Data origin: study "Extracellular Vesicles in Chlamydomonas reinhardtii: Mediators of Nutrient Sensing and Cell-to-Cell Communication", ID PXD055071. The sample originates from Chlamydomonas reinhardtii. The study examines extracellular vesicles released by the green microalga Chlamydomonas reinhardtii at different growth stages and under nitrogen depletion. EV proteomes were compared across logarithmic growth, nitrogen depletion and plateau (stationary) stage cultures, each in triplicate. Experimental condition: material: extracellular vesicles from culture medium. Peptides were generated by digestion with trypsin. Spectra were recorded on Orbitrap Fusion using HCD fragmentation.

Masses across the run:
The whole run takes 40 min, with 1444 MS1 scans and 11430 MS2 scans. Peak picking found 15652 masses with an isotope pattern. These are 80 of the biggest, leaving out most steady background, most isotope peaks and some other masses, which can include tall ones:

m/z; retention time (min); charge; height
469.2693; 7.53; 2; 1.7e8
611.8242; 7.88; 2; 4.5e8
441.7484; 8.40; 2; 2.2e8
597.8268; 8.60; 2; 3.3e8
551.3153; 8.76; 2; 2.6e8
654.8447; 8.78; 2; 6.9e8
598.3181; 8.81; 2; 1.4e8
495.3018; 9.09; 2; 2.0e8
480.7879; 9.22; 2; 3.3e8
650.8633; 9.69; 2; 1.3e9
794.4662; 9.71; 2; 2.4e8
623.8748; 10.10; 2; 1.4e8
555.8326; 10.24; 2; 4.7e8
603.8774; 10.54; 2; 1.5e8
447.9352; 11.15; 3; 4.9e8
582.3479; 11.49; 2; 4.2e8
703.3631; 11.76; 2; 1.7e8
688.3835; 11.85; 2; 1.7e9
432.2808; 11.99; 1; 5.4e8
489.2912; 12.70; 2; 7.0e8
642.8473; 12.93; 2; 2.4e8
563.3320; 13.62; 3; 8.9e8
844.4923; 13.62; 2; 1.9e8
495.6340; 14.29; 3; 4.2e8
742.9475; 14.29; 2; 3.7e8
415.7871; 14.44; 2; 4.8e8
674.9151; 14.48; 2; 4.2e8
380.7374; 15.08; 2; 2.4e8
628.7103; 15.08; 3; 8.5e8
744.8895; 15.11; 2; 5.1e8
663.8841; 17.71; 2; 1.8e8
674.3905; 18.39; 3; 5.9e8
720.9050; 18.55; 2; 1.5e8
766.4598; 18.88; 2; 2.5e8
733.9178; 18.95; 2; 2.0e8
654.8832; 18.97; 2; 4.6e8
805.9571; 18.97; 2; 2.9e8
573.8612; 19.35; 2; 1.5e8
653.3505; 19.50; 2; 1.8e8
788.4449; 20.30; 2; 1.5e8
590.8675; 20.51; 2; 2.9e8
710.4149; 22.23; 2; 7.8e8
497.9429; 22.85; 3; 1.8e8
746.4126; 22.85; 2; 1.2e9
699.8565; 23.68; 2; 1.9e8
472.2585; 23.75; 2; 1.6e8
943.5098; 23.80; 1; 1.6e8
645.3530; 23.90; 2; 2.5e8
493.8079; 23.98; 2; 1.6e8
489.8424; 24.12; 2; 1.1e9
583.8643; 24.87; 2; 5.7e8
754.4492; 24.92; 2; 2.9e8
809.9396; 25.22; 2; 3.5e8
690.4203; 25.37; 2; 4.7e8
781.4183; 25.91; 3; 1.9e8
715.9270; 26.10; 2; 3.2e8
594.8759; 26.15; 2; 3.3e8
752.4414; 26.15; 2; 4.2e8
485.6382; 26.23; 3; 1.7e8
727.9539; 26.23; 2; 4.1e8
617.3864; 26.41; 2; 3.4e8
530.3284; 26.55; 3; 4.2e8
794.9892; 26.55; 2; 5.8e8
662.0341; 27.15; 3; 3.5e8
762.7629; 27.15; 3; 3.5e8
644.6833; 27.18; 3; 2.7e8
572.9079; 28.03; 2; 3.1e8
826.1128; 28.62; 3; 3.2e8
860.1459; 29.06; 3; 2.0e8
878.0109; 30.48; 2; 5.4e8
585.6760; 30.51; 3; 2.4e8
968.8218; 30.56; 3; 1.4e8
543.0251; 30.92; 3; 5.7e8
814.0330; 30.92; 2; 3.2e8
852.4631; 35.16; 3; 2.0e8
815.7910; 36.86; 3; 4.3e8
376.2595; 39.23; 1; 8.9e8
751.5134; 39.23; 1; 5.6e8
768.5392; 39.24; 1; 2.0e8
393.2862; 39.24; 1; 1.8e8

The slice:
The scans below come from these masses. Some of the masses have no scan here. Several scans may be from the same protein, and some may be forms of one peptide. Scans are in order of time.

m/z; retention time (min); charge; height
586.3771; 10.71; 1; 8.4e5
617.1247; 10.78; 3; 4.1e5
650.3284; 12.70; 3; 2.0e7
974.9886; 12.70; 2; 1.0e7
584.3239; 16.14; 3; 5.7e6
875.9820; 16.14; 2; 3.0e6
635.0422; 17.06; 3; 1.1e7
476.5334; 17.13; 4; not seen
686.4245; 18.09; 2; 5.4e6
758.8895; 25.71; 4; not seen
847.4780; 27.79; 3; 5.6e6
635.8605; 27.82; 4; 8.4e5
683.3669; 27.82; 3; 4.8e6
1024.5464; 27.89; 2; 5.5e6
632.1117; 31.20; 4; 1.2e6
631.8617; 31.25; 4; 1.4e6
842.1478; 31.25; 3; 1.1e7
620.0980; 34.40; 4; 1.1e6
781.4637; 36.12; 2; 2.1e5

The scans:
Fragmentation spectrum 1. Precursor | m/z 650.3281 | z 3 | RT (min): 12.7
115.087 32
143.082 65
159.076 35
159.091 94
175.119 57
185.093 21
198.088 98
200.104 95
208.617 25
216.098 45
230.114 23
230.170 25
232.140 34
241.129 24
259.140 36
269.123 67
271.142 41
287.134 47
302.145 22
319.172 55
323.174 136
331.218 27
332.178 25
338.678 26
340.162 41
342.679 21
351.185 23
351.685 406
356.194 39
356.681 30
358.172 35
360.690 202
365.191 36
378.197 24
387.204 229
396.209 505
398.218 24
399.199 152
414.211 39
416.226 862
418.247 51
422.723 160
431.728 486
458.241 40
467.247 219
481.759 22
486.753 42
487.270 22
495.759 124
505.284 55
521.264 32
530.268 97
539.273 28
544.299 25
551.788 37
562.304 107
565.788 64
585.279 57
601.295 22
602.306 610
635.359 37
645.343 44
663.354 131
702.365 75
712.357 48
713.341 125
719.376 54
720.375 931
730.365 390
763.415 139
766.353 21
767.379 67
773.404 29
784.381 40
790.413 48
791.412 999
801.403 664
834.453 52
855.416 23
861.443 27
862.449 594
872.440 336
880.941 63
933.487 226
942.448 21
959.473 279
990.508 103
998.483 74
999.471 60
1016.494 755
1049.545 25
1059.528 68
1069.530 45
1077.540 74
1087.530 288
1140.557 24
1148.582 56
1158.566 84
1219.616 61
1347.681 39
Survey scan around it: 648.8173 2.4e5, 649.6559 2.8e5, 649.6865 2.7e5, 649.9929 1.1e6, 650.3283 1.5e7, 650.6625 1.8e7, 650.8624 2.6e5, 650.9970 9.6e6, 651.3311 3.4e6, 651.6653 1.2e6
Peaks accounted for: 115.087 [int AA-CO], 143.082 [int AA], 159.076 [int GT], 159.091 [imm(W)], 175.119 [y1], 185.093 [int PS], 198.088 [int GTG-H2O], 200.104 [y4-NH3^2], 208.617 [y4^2], 216.098 [int GTG], 230.114 [int TGA], 230.170 [whole tag], 232.140 [y2], 271.142 [int AAQ], 287.134 [int GTGA], 302.145 [y3-NH3], 319.172 [y3], 331.218 [b1], 356.681 [y6-H2O^2], 358.172 [int SAAQ], 398.218 [y4-H2O], 399.199 [y4-NH3], 416.226 [y4], 418.247 [b2], 487.270 [b3-H2O], 505.284 [b3], 544.299 [b4-H2O], 562.304 [b4], 585.279 [y5-NH3], 602.306 [y5], 635.359 [a5], 645.343 [b5-H2O], 663.354 [b5], 702.365 [b6-H2O], 712.357 [y6-H2O], 713.341 [y6-NH3], 720.375 [b6], 730.365 [y6], 763.415 [a7], 773.404 [b7-H2O], 784.381 [y7-NH3], 791.412 [b7], 801.403 [y7], 834.453 [a8], 855.416 [y8-NH3], 862.449 [b8], 872.440 [y8], 933.487 [b9], 942.448 [y9-NH3], 959.473 [y9], 990.508 [b10], 998.483 [y10-H2O], 999.471 [y10-NH3], 1016.494 [y10], 1049.545 [a11], 1059.528 [b11-H2O], 1069.530 [y11-H2O], 1077.540 [b11], 1087.530 [y11], 1140.557 [y12-H2O], 1148.582 [b12], 1158.566 [y12], 1219.616 [b13], 1347.681 [b14]
First choice: [TMT6plex]-TSSGTGAAAGSAAQWPSGR
Confidence: firm, 99%
Close rivals: none
From: Fibrocystin-L (CHLRE_07g340450v5, A0A2K3DKH4)

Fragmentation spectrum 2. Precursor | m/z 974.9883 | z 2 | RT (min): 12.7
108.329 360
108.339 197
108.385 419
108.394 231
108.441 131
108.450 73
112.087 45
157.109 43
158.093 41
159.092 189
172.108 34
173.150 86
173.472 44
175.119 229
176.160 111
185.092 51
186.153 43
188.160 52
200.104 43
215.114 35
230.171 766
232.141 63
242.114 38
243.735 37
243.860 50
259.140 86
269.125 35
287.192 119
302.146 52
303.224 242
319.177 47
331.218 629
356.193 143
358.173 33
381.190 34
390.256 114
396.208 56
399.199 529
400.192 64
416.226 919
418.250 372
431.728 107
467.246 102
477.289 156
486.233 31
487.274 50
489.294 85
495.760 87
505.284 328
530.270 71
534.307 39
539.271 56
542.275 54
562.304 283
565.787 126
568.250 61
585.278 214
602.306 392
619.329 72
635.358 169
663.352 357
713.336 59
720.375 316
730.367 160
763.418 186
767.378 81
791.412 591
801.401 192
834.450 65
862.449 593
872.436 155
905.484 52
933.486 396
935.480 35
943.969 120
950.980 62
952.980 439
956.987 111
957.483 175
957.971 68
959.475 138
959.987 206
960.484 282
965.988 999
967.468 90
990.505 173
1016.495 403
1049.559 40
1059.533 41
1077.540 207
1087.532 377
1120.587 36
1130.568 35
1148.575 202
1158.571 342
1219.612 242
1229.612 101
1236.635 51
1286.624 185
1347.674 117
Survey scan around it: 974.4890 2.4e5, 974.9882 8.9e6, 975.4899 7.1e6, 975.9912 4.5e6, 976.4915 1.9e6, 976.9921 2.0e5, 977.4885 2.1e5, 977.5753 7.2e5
The same neutral mass as scan 1, in a different charge state and at about the same time. Shared peaks include scan 1's y5, y6, y7, y8, y9, y10, y11 and y12.
Peaks accounted for: 112.087 [imm(R-NH3)], 157.109 [y1-H2O], 158.093 [y1-NH3], 159.092 [imm(W)], 172.108 [int AQ-CO], 175.119 [y1], 185.092 [int PS], 200.104 [int AQ], 215.114 [y2-NH3], 230.171 [whole tag], 232.141 [y2], 242.114 [int PSG], 302.146 [y3-NH3], 303.224 [a1], 319.177 [y3], 331.218 [b1], 358.173 [int SAAQ], 390.256 [a2], 399.199 [y4-NH3], 416.226 [y4], 418.250 [b2], 477.289 [a3], 487.274 [b3-H2O], 505.284 [b3], 534.307 [a4], 562.304 [b4], 585.278 [y5-NH3], 602.306 [y5], 635.358 [a5], 663.352 [b5], 713.336 [y6-NH3], 720.375 [b6], 730.367 [y6], 763.418 [a7], 791.412 [b7], 801.401 [y7], 834.450 [a8], 862.449 [b8], 872.436 [y8], 933.486 [b9], 959.475 [y9], 965.988 [prec-H2O^2], 990.505 [b10], 1016.495 [y10], 1059.533 [b11-H2O], 1077.540 [b11], 1087.532 [y11], 1120.587 [a12], 1130.568 [b12-H2O], 1148.575 [b12], 1158.571 [y12], 1219.612 [b13], 1229.612 [y13], 1286.624 [y14], 1347.674 [b14]
First choice: [TMT6plex]-TSSGTGAAAGSAAQWPSGR
Confidence: firm, 99%
Close rivals: none
From: Fibrocystin-L (CHLRE_07g340450v5, A0A2K3DKH4)

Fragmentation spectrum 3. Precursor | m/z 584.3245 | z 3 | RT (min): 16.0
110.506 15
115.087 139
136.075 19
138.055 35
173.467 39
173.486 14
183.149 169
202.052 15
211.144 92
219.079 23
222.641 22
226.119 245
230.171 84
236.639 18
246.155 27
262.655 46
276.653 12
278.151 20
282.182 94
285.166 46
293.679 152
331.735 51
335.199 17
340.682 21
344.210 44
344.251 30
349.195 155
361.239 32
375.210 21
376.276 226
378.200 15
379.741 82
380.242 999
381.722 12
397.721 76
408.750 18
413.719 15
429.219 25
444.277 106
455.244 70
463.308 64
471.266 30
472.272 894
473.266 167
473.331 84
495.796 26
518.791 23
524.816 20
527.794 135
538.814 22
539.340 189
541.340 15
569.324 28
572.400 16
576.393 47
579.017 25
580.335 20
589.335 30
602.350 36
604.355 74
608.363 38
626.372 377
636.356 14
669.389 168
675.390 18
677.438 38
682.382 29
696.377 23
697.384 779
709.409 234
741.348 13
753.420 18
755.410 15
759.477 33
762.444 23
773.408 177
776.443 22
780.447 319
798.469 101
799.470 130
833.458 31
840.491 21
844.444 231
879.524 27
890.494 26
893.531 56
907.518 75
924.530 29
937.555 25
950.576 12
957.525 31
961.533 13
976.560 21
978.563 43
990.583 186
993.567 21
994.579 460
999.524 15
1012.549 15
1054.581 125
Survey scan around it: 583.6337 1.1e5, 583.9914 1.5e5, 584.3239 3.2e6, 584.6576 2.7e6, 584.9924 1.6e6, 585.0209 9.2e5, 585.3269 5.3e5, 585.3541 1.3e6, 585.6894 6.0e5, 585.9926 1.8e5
Peaks accounted for: 136.075 [imm(Y)], 230.171 [whole tag], 282.182 [int PLA], 344.210 [b2], 376.276 [y1], 378.200 [y4-H2O^2], 413.719 [y5-H2O^2], 429.219 [int PLAM[Oxidation]], 444.277 [a3], 455.244 [b3-NH3], 472.272 [b3], 495.796 [y7-CH4SO^2], 518.791 [y7-H2O^2], 527.794 [y7^2], 539.340 [y2], 569.324 [b4], 608.363 [y3-H2O], 626.372 [y3], 669.389 [a5], 697.384 [b5], 709.409 [y4-CH4SO], 773.408 [y4], 780.447 [y5-CH4SO], 844.444 [y5], 879.524 [a7], 890.494 [b7-NH3], 893.531 [y6-CH4SO], 907.518 [b7], 957.525 [y6], 961.533 [b8-NH3], 978.563 [b8], 990.583 [y7-CH4SO], 1054.581 [y7]
First choice: [TMT6plex]-GGQPQPLAM[Oxidation]SYK[TMT6plex]
Confidence: firm, 99%
Close rivals: none
From: Fibrocystin-L (CHLRE_07g340450v5, A0A2K3DKH4)

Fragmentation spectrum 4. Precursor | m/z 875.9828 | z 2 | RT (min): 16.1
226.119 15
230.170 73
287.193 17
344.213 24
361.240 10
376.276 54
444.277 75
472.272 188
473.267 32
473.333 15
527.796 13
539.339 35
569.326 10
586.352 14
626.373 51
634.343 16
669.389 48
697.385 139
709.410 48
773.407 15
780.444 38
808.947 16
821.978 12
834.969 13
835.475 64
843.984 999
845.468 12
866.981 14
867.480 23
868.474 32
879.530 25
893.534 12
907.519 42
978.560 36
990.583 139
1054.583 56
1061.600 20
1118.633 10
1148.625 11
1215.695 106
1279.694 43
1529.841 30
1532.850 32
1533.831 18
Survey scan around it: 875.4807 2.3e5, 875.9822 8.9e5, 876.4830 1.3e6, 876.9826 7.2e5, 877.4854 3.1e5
The same neutral mass as scan 3, in a different charge state and at about the same time. Shared peaks include that scan's b7, b8, y1, y2, y3, y4, y7 and y7^2.
Peaks accounted for: 230.170 [whole tag], 287.193 [b1], 344.213 [b2], 376.276 [y1], 444.277 [a3], 472.272 [b3], 527.796 [y7^2], 539.339 [y2], 569.326 [b4], 626.373 [y3], 669.389 [a5], 697.385 [b5], 709.410 [y4-CH4SO], 773.407 [y4], 780.444 [y5-CH4SO], 843.984 [prec-CH4SO^2], 866.981 [prec-H2O^2], 867.480 [prec-H2O^2 iso1], 879.530 [a7], 893.534 [y6-CH4SO], 907.519 [b7], 978.560 [b8], 990.583 [y7-CH4SO], 1054.583 [y7], 1061.600 [b9-CH4SO], 1148.625 [b10-CH4SO], 1215.695 [y9-CH4SO], 1279.694 [y9]
First choice: [TMT6plex]-GGQPQPLAM[Oxidation]SYK[TMT6plex]
Confidence: firm, 99%
Close rivals: none
From: Fibrocystin-L (CHLRE_07g340450v5, A0A2K3DKH4)

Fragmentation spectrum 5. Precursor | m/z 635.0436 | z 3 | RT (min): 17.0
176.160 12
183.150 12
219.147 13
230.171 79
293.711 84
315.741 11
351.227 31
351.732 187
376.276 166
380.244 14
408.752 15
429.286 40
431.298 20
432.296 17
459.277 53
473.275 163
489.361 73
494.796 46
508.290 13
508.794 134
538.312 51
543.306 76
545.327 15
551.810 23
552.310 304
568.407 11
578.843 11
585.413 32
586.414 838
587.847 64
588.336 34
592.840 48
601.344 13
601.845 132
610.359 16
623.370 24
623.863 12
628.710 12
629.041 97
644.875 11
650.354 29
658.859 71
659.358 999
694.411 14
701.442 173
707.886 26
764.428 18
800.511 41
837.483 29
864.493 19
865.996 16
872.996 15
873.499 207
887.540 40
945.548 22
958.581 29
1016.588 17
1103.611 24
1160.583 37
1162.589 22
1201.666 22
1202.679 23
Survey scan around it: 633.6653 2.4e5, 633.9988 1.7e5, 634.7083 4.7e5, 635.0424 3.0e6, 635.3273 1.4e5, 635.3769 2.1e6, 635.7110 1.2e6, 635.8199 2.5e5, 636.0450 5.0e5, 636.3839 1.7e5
Peaks accounted for: 230.171 [whole tag], 293.711 [y3^2], 351.227 [y4^2], 351.732 [b2^2], 376.276 [y1], 380.244 [b3^2], 408.752 [b4^2], 473.275 [b5^2], 489.361 [y2], 508.794 [b6^2], 543.306 [b7-H2O^2], 552.310 [b7^2], 568.407 [y3-H2O], 586.414 [y3], 592.840 [b8-H2O^2], 601.845 [b8^2], 629.041 [prec-H2O^3], 650.354 [b9-H2O^2], 659.358 [b9^2], 701.442 [y4], 707.886 [b10^2], 764.428 [b11^2], 800.511 [y5], 887.540 [y6], 945.548 [b5], 958.581 [y7], 1016.588 [b6], 1103.611 [b7], 1201.666 [y10], 1202.679 [b8]
First choice: [TMT6plex]-K[TMT6plex]DGGEASVDPLK[TMT6plex]
Confidence: firm, 99%
Close rivals: none
From: Fibrocystin-L (CHLRE_07g340450v5, A0A2K3DKH4)

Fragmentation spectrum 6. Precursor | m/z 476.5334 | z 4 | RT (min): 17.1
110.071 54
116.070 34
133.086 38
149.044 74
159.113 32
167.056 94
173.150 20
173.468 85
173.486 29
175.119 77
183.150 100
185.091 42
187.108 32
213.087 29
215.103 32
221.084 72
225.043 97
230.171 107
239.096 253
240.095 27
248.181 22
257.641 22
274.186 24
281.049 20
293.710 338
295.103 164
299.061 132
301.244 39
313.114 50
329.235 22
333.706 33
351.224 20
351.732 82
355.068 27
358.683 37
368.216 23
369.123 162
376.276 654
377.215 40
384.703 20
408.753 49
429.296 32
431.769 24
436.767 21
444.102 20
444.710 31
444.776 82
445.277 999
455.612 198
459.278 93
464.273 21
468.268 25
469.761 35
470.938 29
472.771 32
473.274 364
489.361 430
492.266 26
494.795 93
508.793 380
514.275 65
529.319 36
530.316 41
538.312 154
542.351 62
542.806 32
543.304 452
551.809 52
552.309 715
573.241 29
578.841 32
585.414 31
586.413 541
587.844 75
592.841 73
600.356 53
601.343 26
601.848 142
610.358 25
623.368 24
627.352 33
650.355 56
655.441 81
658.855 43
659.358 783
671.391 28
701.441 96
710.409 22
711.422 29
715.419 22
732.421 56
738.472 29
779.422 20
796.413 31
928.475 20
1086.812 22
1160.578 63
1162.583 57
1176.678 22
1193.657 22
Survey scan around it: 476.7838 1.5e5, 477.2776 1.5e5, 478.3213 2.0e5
The same neutral mass as scan 5, at another charge and at about the same time. Shared peaks include scan 5's b8^2, b9^2, y1, y2, y3, y3^2, y4 and y4^2.
Peaks accounted for: 159.113 [int SV-CO], 185.091 [int DP-CO], 187.108 [int SV], 213.087 [int DP], 215.103 [int VD], 230.171 [whole tag], 293.710 [y3^2], 351.224 [y4^2], 351.732 [b2^2], 376.276 [y1], 408.753 [b4^2], 464.273 [b5-H2O^2], 473.274 [b5^2], 489.361 [y2], 508.793 [b6^2], 543.304 [b7-H2O^2], 552.309 [b7^2], 586.413 [y3], 592.841 [b8-H2O^2], 601.848 [b8^2], 650.355 [b9-H2O^2], 658.855 [y11^2], 659.358 [b9^2], 701.441 [y4]
First choice: [TMT6plex]-K[TMT6plex]DGGEASVDPLK[TMT6plex]
Confidence: firm, 99%
Close rivals: none
From: Fibrocystin-L (CHLRE_07g340450v5, A0A2K3DKH4)

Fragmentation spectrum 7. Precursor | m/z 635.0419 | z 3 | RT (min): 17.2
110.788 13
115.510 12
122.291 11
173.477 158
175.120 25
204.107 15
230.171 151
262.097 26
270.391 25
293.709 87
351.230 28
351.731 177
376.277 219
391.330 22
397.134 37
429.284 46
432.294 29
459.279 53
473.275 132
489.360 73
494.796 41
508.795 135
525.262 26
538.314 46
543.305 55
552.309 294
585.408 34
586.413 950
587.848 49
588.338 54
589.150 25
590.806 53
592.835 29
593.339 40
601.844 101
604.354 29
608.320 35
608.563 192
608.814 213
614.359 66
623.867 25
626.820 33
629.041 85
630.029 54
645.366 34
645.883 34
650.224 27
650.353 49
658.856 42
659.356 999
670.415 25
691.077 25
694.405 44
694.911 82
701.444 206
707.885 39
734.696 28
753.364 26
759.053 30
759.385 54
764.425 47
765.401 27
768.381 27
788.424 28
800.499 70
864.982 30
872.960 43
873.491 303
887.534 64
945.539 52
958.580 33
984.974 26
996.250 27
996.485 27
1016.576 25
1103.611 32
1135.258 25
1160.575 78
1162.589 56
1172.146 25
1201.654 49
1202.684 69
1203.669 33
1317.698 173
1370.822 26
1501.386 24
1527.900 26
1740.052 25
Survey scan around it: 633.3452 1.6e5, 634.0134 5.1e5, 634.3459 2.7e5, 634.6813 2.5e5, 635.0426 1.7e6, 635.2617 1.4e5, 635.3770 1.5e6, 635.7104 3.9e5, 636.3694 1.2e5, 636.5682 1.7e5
Same neutral mass as scan 6, at another charge and at about the same time. Shared peaks include that scan's b9^2, y1, y2, y3, y3^2, y4, y4^2 and y11^2.
Peaks accounted for: 230.171 [whole tag], 293.709 [y3^2], 351.230 [y4^2], 351.731 [b2^2], 376.277 [y1], 473.275 [b5^2], 489.360 [y2], 508.795 [b6^2], 543.305 [b7-H2O^2], 552.309 [b7^2], 586.413 [y3], 592.835 [b8-H2O^2], 593.339 [b8-NH3^2], 601.844 [b8^2], 629.041 [prec-H2O^3], 650.353 [b9-H2O^2], 658.856 [y11^2], 659.356 [b9^2], 701.444 [y4], 707.885 [b10^2], 764.425 [b11^2], 800.499 [y5], 887.534 [y6], 945.539 [b5], 958.580 [y7], 1016.576 [b6], 1103.611 [b7], 1201.654 [y10], 1202.684 [b8], 1317.698 [b9]
First choice: [TMT6plex]-K[TMT6plex]DGGEASVDPLK[TMT6plex]
Confidence: firm, 99%
Close rivals: none
From: Fibrocystin-L (CHLRE_07g340450v5, A0A2K3DKH4)

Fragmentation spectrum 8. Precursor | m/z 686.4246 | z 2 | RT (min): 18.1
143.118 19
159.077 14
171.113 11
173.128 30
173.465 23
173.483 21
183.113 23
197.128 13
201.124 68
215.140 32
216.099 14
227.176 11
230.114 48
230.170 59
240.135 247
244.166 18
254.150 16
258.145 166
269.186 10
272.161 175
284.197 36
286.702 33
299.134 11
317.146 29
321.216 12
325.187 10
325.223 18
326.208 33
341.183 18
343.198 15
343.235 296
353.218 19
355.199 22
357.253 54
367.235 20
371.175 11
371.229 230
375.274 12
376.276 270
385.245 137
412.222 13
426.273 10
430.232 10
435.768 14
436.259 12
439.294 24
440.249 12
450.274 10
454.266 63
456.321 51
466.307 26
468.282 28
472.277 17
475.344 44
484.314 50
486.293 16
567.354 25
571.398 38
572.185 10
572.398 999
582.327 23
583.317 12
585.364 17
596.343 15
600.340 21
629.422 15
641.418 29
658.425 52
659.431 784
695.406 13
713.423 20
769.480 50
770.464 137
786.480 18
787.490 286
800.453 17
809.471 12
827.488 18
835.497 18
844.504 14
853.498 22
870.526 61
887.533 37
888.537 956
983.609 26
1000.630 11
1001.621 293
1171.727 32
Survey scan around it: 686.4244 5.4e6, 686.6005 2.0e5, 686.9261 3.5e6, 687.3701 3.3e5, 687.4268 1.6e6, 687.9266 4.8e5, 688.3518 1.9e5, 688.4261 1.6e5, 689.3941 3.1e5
Peaks accounted for: 143.118 [int GL-CO], 159.077 [int TG], 171.113 [int GL], 173.128 [a2], 183.113 [b2-H2O], 197.128 [int PV], 201.124 [b2], 215.140 [int IT], 216.099 [int QS], 227.176 [int LI], 230.114 [int TQ], 230.170 [whole tag], 240.135 [b3-H2O], 254.150 [int TGL-H2O], 258.145 [b3], 272.161 [int TGL], 284.197 [int GLI], 299.134 [int TQS-H2O], 317.146 [int TQS], 325.187 [int ITQ-H2O], 343.198 [int ITQ], 343.235 [a4], 353.218 [b4-H2O], 371.229 [b4], 376.276 [y1], 385.245 [y5-H2O^2], 412.222 [int QSPV], 430.232 [int ITQS], 435.768 [y6-H2O^2], 436.259 [y6-NH3^2], 456.321 [a5], 466.307 [b5-H2O], 475.344 [y2], 484.314 [b5], 567.354 [b6-H2O], 572.398 [y3], 585.364 [b6], 641.418 [y4-H2O], 659.431 [y4], 695.406 [b7-H2O], 713.423 [b7], 769.480 [y5-H2O], 770.464 [y5-NH3], 787.490 [y5], 800.453 [b8], 870.526 [y6-H2O], 888.537 [y6], 983.609 [y7-H2O], 1001.621 [y7], 1171.727 [y9]
First choice: VTGLITQSPVK[TMT6plex]
Confidence: firm, 99%
Close rivals: none
From: Fibrocystin-L (CHLRE_07g340450v5, A0A2K3DKH4)

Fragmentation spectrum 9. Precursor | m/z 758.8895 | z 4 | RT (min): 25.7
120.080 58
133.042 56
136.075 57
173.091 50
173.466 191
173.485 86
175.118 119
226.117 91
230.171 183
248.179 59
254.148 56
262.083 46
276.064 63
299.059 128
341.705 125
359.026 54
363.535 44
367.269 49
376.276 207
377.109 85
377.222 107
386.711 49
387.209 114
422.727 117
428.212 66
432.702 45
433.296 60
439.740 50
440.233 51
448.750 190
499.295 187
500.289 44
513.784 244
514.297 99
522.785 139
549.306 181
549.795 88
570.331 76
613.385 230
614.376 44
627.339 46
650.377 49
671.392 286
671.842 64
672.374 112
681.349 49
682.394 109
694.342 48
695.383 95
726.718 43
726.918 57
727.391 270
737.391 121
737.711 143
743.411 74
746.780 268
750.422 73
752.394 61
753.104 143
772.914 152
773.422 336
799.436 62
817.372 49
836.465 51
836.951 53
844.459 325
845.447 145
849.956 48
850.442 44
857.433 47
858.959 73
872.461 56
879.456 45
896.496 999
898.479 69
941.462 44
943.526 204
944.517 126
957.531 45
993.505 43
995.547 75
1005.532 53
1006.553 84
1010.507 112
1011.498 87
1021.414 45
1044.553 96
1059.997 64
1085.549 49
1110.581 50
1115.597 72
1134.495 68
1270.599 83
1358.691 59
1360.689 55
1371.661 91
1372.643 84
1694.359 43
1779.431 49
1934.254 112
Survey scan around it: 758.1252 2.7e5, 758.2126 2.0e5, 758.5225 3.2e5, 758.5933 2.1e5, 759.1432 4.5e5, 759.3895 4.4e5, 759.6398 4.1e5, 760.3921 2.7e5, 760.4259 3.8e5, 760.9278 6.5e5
Peaks accounted for: 133.042 [imm(C(cam))], 175.118 [y1], 226.117 [int PAG], 377.109 [int TC[Carbamidomethyl]D], 439.740 [y9-H2O^2], 440.233 [y9-NH3^2], 448.750 [y9^2], 499.295 [y5], 570.331 [y6], 613.385 [b5], 671.392 [y7], 773.422 [b6], 799.436 [y8], 844.459 [b7], 879.456 [y9-NH3], 896.496 [y9], 943.526 [b8], 995.547 [y10], 1044.553 [b9], 1110.581 [y11], 1115.597 [b10], 1270.599 [y12], 1360.689 [b13], 1371.661 [y13]
First choice: [TMT6plex]-VGGAVC[Carbamidomethyl]AVTASSATSITC[Carbamidomethyl]DVPQTAPAGVR
Confidence: firm, 99%
Close rivals: none
From: Fibrocystin-L (CHLRE_07g340450v5, A0A2K3DKH4)

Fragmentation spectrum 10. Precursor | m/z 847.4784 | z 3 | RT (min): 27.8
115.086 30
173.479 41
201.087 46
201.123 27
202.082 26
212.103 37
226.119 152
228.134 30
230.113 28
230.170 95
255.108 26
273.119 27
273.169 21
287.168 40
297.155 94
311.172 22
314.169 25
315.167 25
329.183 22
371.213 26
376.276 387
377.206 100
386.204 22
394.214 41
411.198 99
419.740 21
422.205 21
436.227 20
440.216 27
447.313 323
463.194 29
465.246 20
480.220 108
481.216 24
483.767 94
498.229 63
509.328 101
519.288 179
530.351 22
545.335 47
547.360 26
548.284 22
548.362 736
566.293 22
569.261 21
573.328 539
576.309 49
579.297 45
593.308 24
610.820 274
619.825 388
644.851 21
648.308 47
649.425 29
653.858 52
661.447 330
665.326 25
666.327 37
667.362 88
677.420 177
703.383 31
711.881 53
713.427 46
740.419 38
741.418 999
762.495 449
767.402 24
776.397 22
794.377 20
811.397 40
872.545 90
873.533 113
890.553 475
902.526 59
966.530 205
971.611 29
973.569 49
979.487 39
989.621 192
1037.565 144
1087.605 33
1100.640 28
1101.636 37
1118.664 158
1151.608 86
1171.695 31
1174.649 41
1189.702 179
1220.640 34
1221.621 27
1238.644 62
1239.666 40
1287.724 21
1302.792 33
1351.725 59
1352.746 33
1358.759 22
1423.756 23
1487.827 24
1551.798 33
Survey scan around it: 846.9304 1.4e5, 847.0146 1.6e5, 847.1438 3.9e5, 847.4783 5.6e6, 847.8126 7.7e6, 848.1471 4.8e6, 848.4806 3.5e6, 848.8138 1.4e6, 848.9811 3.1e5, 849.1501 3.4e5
Peaks accounted for: 201.087 [int AE], 201.123 [int SL], 202.082 [int NS], 212.103 [int QT-H2O], 226.119 [int PQ], 228.134 [int VQ], 230.113 [int QT], 230.170 [whole tag], 255.108 [int ANS-H2O], 273.119 [int ANS], 297.155 [int APQ], 311.172 [int VQT-H2O], 314.169 [int LAE], 315.167 [int NSL], 329.183 [int VQT], 376.276 [y1], 377.206 [b1], 386.204 [int ANSL], 411.198 [int PQAN], 447.313 [y2], 465.246 [int PAPQA], 498.229 [int PQANS], 509.328 [b3-CH4SO], 530.351 [y3-H2O], 545.335 [a3], 548.362 [y3], 573.328 [b3], 661.447 [y4], 677.420 [b5-CH4SO], 713.427 [a5], 741.418 [b5], 762.495 [y5], 872.545 [y6-H2O], 873.533 [y6-NH3], 890.553 [y6], 902.526 [b7-CH4SO], 966.530 [b7], 971.611 [y7-H2O], 973.569 [b8-CH4SO], 989.621 [y7], 1037.565 [b8], 1087.605 [b9-CH4SO], 1101.636 [y8-NH3], 1118.664 [y8], 1151.608 [b9], 1171.695 [y9-H2O], 1174.649 [b10-CH4SO], 1189.702 [y9], 1220.640 [b10-H2O], 1221.621 [b10-NH3], 1238.644 [b10], 1287.724 [b11-CH4SO], 1302.792 [y10], 1351.725 [b11], 1358.759 [b12-CH4SO], 1551.798 [b13]
First choice: [TMT6plex]-M[Oxidation]PVPAPQANSLAEVQTITAK[TMT6plex]
Confidence: firm, 99%
Close rivals: none
From: Fibrocystin-L (CHLRE_07g340450v5, A0A2K3DKH4)

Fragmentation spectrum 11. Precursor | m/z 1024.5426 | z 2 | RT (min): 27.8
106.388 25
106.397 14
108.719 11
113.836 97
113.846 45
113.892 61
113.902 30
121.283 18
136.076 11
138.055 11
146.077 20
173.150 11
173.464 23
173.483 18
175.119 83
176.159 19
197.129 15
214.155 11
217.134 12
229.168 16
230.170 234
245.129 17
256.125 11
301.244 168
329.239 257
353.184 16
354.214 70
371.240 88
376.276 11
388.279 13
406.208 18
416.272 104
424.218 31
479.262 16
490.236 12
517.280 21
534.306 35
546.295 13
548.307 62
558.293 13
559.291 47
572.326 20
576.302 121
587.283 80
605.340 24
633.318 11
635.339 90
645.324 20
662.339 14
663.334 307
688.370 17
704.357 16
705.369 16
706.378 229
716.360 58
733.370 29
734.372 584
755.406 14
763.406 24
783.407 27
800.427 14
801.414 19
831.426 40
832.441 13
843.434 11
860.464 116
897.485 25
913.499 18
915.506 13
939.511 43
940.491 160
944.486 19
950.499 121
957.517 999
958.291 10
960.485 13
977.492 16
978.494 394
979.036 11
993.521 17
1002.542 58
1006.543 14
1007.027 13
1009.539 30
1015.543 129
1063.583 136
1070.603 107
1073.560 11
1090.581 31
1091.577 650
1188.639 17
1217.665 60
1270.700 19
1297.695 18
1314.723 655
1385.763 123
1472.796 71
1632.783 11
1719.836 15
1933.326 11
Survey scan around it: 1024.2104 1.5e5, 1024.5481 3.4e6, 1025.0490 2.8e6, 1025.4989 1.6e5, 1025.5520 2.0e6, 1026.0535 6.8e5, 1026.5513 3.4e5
Peaks accounted for: 136.076 [imm(Y)], 175.119 [y1], 197.129 [int PV], 217.134 [int PF-CO], 230.170 [whole tag], 245.129 [int PF], 301.244 [a1], 329.239 [b1], 353.184 [int PPGT], 354.214 [y3-NH3], 371.240 [y3], 388.279 [a2], 416.272 [b2], 424.218 [int PPGTA], 479.262 [y9^2], 517.280 [y4-NH3], 534.306 [y4], 548.307 [a3], 558.293 [b3-H2O], 576.302 [b3], 587.283 [int PPGTAY], 605.340 [y5], 635.339 [a4], 645.324 [b4-H2O], 663.334 [b4], 706.378 [a5], 716.360 [b5-H2O], 734.372 [b5], 763.406 [y7], 831.426 [b6], 843.434 [y8-NH3], 860.464 [y8], 939.511 [y9-H2O], 940.491 [y9-NH3], 950.499 [a7], 957.517 [y9], 960.485 [b7-H2O], 978.494 [b7], 1015.543 [prec-H2O^2], 1063.583 [a8], 1070.603 [y10], 1073.560 [b8-H2O], 1091.577 [b8], 1188.639 [b9], 1217.665 [y11], 1297.695 [y12-NH3], 1314.723 [y12], 1385.763 [y13], 1472.796 [y14]
First choice: [TMT6plex]-VSC[Carbamidomethyl]SAPFLPPGTAYPVR
Confidence: firm, 99%
Close rivals: none
From: Fibrocystin-L (CHLRE_07g340450v5, A0A2K3DKH4)

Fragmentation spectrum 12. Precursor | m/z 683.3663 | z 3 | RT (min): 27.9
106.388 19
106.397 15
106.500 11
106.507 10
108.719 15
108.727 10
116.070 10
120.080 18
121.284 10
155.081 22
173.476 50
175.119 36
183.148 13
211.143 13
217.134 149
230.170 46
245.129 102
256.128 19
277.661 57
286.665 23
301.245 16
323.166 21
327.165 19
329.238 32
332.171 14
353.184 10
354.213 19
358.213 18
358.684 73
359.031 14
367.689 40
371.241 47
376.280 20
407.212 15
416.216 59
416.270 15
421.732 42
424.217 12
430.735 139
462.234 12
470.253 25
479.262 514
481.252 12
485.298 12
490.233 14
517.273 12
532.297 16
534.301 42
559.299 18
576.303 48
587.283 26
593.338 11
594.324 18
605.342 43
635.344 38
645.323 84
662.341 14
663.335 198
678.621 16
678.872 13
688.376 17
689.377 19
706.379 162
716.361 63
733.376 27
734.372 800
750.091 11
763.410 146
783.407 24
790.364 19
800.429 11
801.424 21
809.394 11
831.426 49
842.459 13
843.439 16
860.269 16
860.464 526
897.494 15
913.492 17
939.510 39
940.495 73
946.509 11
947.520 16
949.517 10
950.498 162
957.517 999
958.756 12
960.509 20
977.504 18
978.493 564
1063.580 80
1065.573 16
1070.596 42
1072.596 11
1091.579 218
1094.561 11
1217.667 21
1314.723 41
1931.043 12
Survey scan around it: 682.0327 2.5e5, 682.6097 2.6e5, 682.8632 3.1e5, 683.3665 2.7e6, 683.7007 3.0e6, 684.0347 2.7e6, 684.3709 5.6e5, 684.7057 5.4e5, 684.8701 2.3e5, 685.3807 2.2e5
The same neutral mass as scan 11, at another charge and at about the same time. The peaks in common include that scan's y5, y7, y8, y9, y9^2, y10, y11 and y12.
Peaks accounted for: 120.080 [imm(F)], 155.081 [int PG], 175.119 [y1], 183.148 [int LP-CO], 211.143 [int LP], 217.134 [int PF-CO], 230.170 [whole tag], 245.129 [int PF], 256.128 [int SAP], 301.245 [a1], 327.165 [int PGTA], 329.238 [b1], 353.184 [int PPGT], 354.213 [y3-NH3], 358.213 [int PFL], 371.241 [y3], 416.270 [b2], 421.732 [y8-H2O^2], 424.217 [int PPGTA], 430.735 [y8^2], 470.253 [y9-H2O^2], 479.262 [y9^2], 490.233 [int PGTAY], 517.273 [y4-NH3], 534.301 [y4], 576.303 [b3], 587.283 [int PPGTAY], 605.342 [y5], 645.323 [b4-H2O], 663.335 [b4], 688.376 [y6-H2O], 706.379 [a5], 716.361 [b5-H2O], 734.372 [b5], 763.410 [y7], 831.426 [b6], 842.459 [y8-H2O], 843.439 [y8-NH3], 860.464 [y8], 939.510 [y9-H2O], 940.495 [y9-NH3], 950.498 [a7], 957.517 [y9], 978.493 [b7], 1063.580 [a8], 1070.596 [y10], 1091.579 [b8], 1217.667 [y11], 1314.723 [y12]
First choice: [TMT6plex]-VSC[Carbamidomethyl]SAPFLPPGTAYPVR
Confidence: firm, 99%
Close rivals: none
From: Fibrocystin-L (CHLRE_07g340450v5, A0A2K3DKH4)

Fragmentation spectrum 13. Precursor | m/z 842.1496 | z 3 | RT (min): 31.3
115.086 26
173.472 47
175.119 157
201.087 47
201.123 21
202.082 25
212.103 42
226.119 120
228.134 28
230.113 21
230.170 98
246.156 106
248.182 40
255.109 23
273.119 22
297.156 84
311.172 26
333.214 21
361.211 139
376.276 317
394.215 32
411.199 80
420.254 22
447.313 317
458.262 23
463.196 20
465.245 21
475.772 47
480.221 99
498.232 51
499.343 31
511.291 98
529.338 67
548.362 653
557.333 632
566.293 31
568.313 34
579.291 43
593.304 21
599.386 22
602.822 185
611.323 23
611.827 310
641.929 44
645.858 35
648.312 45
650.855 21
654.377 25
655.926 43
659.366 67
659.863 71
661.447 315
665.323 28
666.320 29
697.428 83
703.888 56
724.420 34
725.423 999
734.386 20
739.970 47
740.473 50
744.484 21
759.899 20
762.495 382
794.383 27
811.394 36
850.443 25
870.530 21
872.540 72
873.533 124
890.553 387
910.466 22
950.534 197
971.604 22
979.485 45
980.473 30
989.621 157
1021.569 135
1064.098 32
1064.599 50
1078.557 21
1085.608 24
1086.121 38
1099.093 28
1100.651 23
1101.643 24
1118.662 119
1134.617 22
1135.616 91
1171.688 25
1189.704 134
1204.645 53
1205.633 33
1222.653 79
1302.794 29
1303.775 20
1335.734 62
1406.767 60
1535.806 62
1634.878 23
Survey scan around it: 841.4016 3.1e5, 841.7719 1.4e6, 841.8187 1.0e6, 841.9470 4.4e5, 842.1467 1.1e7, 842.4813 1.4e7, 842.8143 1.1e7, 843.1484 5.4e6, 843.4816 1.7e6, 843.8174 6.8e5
Compared with scan 10, this peptide measures about 15.99 Da lighter. Recurring here: scan 10's y3, y4, y5, y6, y7, y8, y9 and y10. Moved by the same mass: scan 10's b1 to 361.211, b3 to 557.333, b5 to 725.423, b7 to 950.534, b8 to 1021.569.
Peaks accounted for: 201.087 [int AE], 201.123 [int SL], 202.082 [int NS], 212.103 [int QT-H2O], 226.119 [int PQ], 228.134 [int VQ], 230.113 [int QT], 230.170 [whole tag], 255.109 [int ANS-H2O], 273.119 [int ANS], 297.156 [int APQ], 333.214 [a1], 361.211 [b1], 376.276 [y1], 411.199 [int PQAN], 447.313 [y2], 458.262 [b2], 465.245 [int PAPQA], 498.232 [int PQANS], 529.338 [a3], 548.362 [y3], 557.333 [b3], 579.291 [int PAPQAN], 661.447 [y4], 697.428 [a5], 725.423 [b5], 744.484 [y5-H2O], 762.495 [y5], 872.540 [y6-H2O], 873.533 [y6-NH3], 890.553 [y6], 950.534 [b7], 971.604 [y7-H2O], 989.621 [y7], 1021.569 [b8], 1100.651 [y8-H2O], 1101.643 [y8-NH3], 1118.662 [y8], 1135.616 [b9], 1171.688 [y9-H2O], 1189.704 [y9], 1204.645 [b10-H2O], 1222.653 [b10], 1302.794 [y10], 1335.734 [b11], 1406.767 [b12], 1535.806 [b13], 1634.878 [b14]
First choice: [TMT6plex]-MPVPAPQANSLAEVQTITAK[TMT6plex]
Confidence: firm, 99%
Close rivals: none
From: Fibrocystin-L (CHLRE_07g340450v5, A0A2K3DKH4)

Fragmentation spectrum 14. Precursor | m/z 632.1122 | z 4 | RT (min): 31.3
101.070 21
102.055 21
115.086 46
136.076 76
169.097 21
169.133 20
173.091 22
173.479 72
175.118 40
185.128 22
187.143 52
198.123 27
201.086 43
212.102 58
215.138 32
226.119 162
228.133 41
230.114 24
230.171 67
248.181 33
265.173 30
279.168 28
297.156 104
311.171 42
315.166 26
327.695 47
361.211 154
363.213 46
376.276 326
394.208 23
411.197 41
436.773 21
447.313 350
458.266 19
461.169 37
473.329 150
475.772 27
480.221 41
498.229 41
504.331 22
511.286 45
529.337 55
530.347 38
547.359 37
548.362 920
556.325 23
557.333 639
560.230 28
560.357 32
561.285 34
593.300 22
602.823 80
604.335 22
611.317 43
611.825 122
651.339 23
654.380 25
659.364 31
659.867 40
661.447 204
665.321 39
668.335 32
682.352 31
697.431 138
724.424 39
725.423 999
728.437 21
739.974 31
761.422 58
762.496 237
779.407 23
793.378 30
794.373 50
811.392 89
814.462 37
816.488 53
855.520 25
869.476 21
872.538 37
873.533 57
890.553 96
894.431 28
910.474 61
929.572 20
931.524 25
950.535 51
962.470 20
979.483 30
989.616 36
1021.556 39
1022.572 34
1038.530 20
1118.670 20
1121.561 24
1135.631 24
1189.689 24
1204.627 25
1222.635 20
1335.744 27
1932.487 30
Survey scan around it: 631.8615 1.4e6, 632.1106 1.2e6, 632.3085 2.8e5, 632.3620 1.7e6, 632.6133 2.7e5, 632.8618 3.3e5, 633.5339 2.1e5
Peaks accounted for: 101.070 [imm(Q)], 102.055 [imm(E)], 169.097 [int PA], 173.091 [int TA], 185.128 [int LA], 187.143 [int TI-CO], 198.123 [int PQ-CO], 201.086 [int AE], 212.102 [int QT-H2O], 215.138 [int TI], 226.119 [int PQ], 228.133 [int VQ], 230.114 [int QT], 230.171 [whole tag], 297.156 [int APQ], 315.166 [int NSL], 361.211 [b1], 376.276 [y1], 394.208 [int PAPQ], 411.197 [int PQAN], 436.773 [y6-H2O^2], 447.313 [y2], 458.266 [b2], 498.229 [int PQANS], 529.337 [a3], 530.347 [y3-H2O], 548.362 [y3], 557.333 [b3], 611.317 [int PQANSL], 654.380 [b4], 661.447 [y4], 697.431 [a5], 725.423 [b5], 762.496 [y5], 872.538 [y6-H2O], 873.533 [y6-NH3], 890.553 [y6], 950.535 [b7], 989.616 [y7], 1021.556 [b8], 1118.670 [y8], 1135.631 [b9], 1189.689 [y9], 1204.627 [b10-H2O], 1222.635 [b10], 1335.744 [b11]
First choice: [TMT6plex]-MPVPAPQANSLAEVQTITAK[TMT6plex] isolated at M+1
Confidence: firm, 99%
Close rivals: none
From: Fibrocystin-L (CHLRE_07g340450v5, A0A2K3DKH4)

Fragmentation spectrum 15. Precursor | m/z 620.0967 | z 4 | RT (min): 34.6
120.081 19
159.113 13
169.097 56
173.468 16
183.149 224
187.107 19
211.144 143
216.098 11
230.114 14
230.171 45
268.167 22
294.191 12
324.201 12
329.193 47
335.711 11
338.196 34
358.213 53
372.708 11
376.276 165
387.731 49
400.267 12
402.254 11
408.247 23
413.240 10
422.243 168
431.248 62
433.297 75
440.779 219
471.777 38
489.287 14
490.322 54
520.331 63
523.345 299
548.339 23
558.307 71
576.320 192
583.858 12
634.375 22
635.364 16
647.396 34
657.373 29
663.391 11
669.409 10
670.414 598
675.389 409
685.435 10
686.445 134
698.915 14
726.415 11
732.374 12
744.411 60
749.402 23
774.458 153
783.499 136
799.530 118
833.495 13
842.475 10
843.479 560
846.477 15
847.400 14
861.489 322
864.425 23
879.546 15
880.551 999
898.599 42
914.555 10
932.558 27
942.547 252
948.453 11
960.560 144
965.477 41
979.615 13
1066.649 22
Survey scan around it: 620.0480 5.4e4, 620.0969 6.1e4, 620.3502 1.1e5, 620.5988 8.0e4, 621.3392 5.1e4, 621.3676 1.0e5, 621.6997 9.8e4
Peaks accounted for: 120.081 [imm(F)], 230.171 [whole tag], 376.276 [y1], 433.297 [y2], 490.322 [b2], 520.331 [y3], 635.364 [y4], 686.445 [b4], 732.374 [y5-NH3], 749.402 [y5], 799.530 [b5], 847.400 [y6-NH3], 864.425 [y6], 898.599 [b6], 948.453 [y7-NH3], 965.477 [y7]
First choice: [TMT6plex]-FLPVIVNTATGAVTDNN[Deamidated]SGK[TMT6plex]
Confidence: tentative, 45%
Close rivals: [TMT6plex]-FLPVIVNTATGAVTDN[Deamidated]NSGK[TMT6plex], tentative, 45%
From: Fibrocystin-L (CHLRE_07g340450v5, A0A2K3DKH4)

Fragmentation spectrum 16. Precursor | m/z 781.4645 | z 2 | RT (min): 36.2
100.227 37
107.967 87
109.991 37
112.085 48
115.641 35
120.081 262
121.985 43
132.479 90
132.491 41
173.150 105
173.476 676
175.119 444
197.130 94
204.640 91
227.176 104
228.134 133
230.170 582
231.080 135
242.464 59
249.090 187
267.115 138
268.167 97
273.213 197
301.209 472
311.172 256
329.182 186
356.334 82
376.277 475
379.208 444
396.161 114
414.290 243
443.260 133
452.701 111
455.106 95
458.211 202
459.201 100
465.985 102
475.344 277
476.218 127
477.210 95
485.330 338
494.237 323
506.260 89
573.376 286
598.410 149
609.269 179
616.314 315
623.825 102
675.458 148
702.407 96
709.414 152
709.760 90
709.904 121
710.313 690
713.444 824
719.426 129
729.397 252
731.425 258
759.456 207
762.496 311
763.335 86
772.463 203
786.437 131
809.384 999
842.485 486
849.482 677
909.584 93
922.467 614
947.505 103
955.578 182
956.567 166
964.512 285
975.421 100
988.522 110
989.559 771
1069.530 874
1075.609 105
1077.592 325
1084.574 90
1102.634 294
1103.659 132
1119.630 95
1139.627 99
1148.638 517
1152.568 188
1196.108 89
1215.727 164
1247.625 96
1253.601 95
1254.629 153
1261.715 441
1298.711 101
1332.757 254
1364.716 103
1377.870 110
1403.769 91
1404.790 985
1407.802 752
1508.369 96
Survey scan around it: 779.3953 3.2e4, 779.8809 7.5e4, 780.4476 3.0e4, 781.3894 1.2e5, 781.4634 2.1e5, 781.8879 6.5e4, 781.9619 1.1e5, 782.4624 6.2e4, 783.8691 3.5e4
Peaks accounted for: 120.081 [imm(F)], 175.119 [y1], 230.170 [whole tag], 273.213 [a1], 301.209 [b1], 414.290 [b2], 443.260 [y4-NH3], 485.330 [b3], 573.376 [y5], 598.410 [b4], 702.407 [y6], 713.444 [b5], 772.463 [prec-H2O^2], 842.485 [b6-H2O], 849.482 [y7], 964.512 [y8], 989.559 [b7], 1077.592 [y9], 1102.634 [b8], 1148.638 [y10], 1215.727 [b9], 1261.715 [y11]
First choice: [TMT6plex]-ALALDFEILTAR
Confidence: firm, 99%
Close rivals: none
From: Fibrocystin-L (CHLRE_07g340450v5, A0A2K3DKH4)

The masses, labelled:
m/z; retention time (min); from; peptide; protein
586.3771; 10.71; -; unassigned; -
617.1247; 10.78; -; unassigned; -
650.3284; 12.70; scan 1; [TMT6plex]-TSSGTGAAAGSAAQWPSGR; Fibrocystin-L (A0A2K3DKH4)
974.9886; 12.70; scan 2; [TMT6plex]-TSSGTGAAAGSAAQWPSGR; Fibrocystin-L (A0A2K3DKH4)
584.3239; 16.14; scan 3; [TMT6plex]-GGQPQPLAM[Oxidation]SYK[TMT6plex]; Fibrocystin-L (A0A2K3DKH4)
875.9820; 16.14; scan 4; [TMT6plex]-GGQPQPLAM[Oxidation]SYK[TMT6plex]; Fibrocystin-L (A0A2K3DKH4)
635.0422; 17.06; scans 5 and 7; [TMT6plex]-K[TMT6plex]DGGEASVDPLK[TMT6plex]; Fibrocystin-L (A0A2K3DKH4)
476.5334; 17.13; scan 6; [TMT6plex]-K[TMT6plex]DGGEASVDPLK[TMT6plex]; Fibrocystin-L (A0A2K3DKH4)
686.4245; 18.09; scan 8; VTGLITQSPVK[TMT6plex]; Fibrocystin-L (A0A2K3DKH4)
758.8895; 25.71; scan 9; [TMT6plex]-VGGAVC[Carbamidomethyl]AVTASSATSITC[Carbamidomethyl]DVPQTAPAGVR; Fibrocystin-L (A0A2K3DKH4)
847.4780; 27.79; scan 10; [TMT6plex]-M[Oxidation]PVPAPQANSLAEVQTITAK[TMT6plex]; Fibrocystin-L (A0A2K3DKH4)
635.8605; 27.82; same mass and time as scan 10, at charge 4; [TMT6plex]-M[Oxidation]PVPAPQANSLAEVQTITAK[TMT6plex]; Fibrocystin-L (A0A2K3DKH4)
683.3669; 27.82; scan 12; [TMT6plex]-VSC[Carbamidomethyl]SAPFLPPGTAYPVR; Fibrocystin-L (A0A2K3DKH4)
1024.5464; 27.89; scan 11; [TMT6plex]-VSC[Carbamidomethyl]SAPFLPPGTAYPVR; Fibrocystin-L (A0A2K3DKH4)
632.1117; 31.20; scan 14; [TMT6plex]-MPVPAPQANSLAEVQTITAK[TMT6plex] isolated at M+1; Fibrocystin-L (A0A2K3DKH4)
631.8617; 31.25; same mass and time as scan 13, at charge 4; [TMT6plex]-MPVPAPQANSLAEVQTITAK[TMT6plex]; Fibrocystin-L (A0A2K3DKH4)
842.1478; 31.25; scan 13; [TMT6plex]-MPVPAPQANSLAEVQTITAK[TMT6plex]; Fibrocystin-L (A0A2K3DKH4)
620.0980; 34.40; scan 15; [TMT6plex]-FLPVIVNTATGAVTDNN[Deamidated]SGK[TMT6plex] (site uncertain); Fibrocystin-L (A0A2K3DKH4)
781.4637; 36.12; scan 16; [TMT6plex]-ALALDFEILTAR; Fibrocystin-L (A0A2K3DKH4)

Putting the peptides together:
- Scans 1, 2, 3, 4, 5, 6, 7, 8, 9, 10, 11, 12, 13, 14, 15 and 16: 9 peptides of Fibrocystin-L (CHLRE_07g340450v5, A0A2K3DKH4). These scans cover residues 227-238, 481-500, 611-622, 964-992, 1432-1443, 1823-1839, 1976-1995, 2834-2852 and 2854-2864 of its 4952 residues.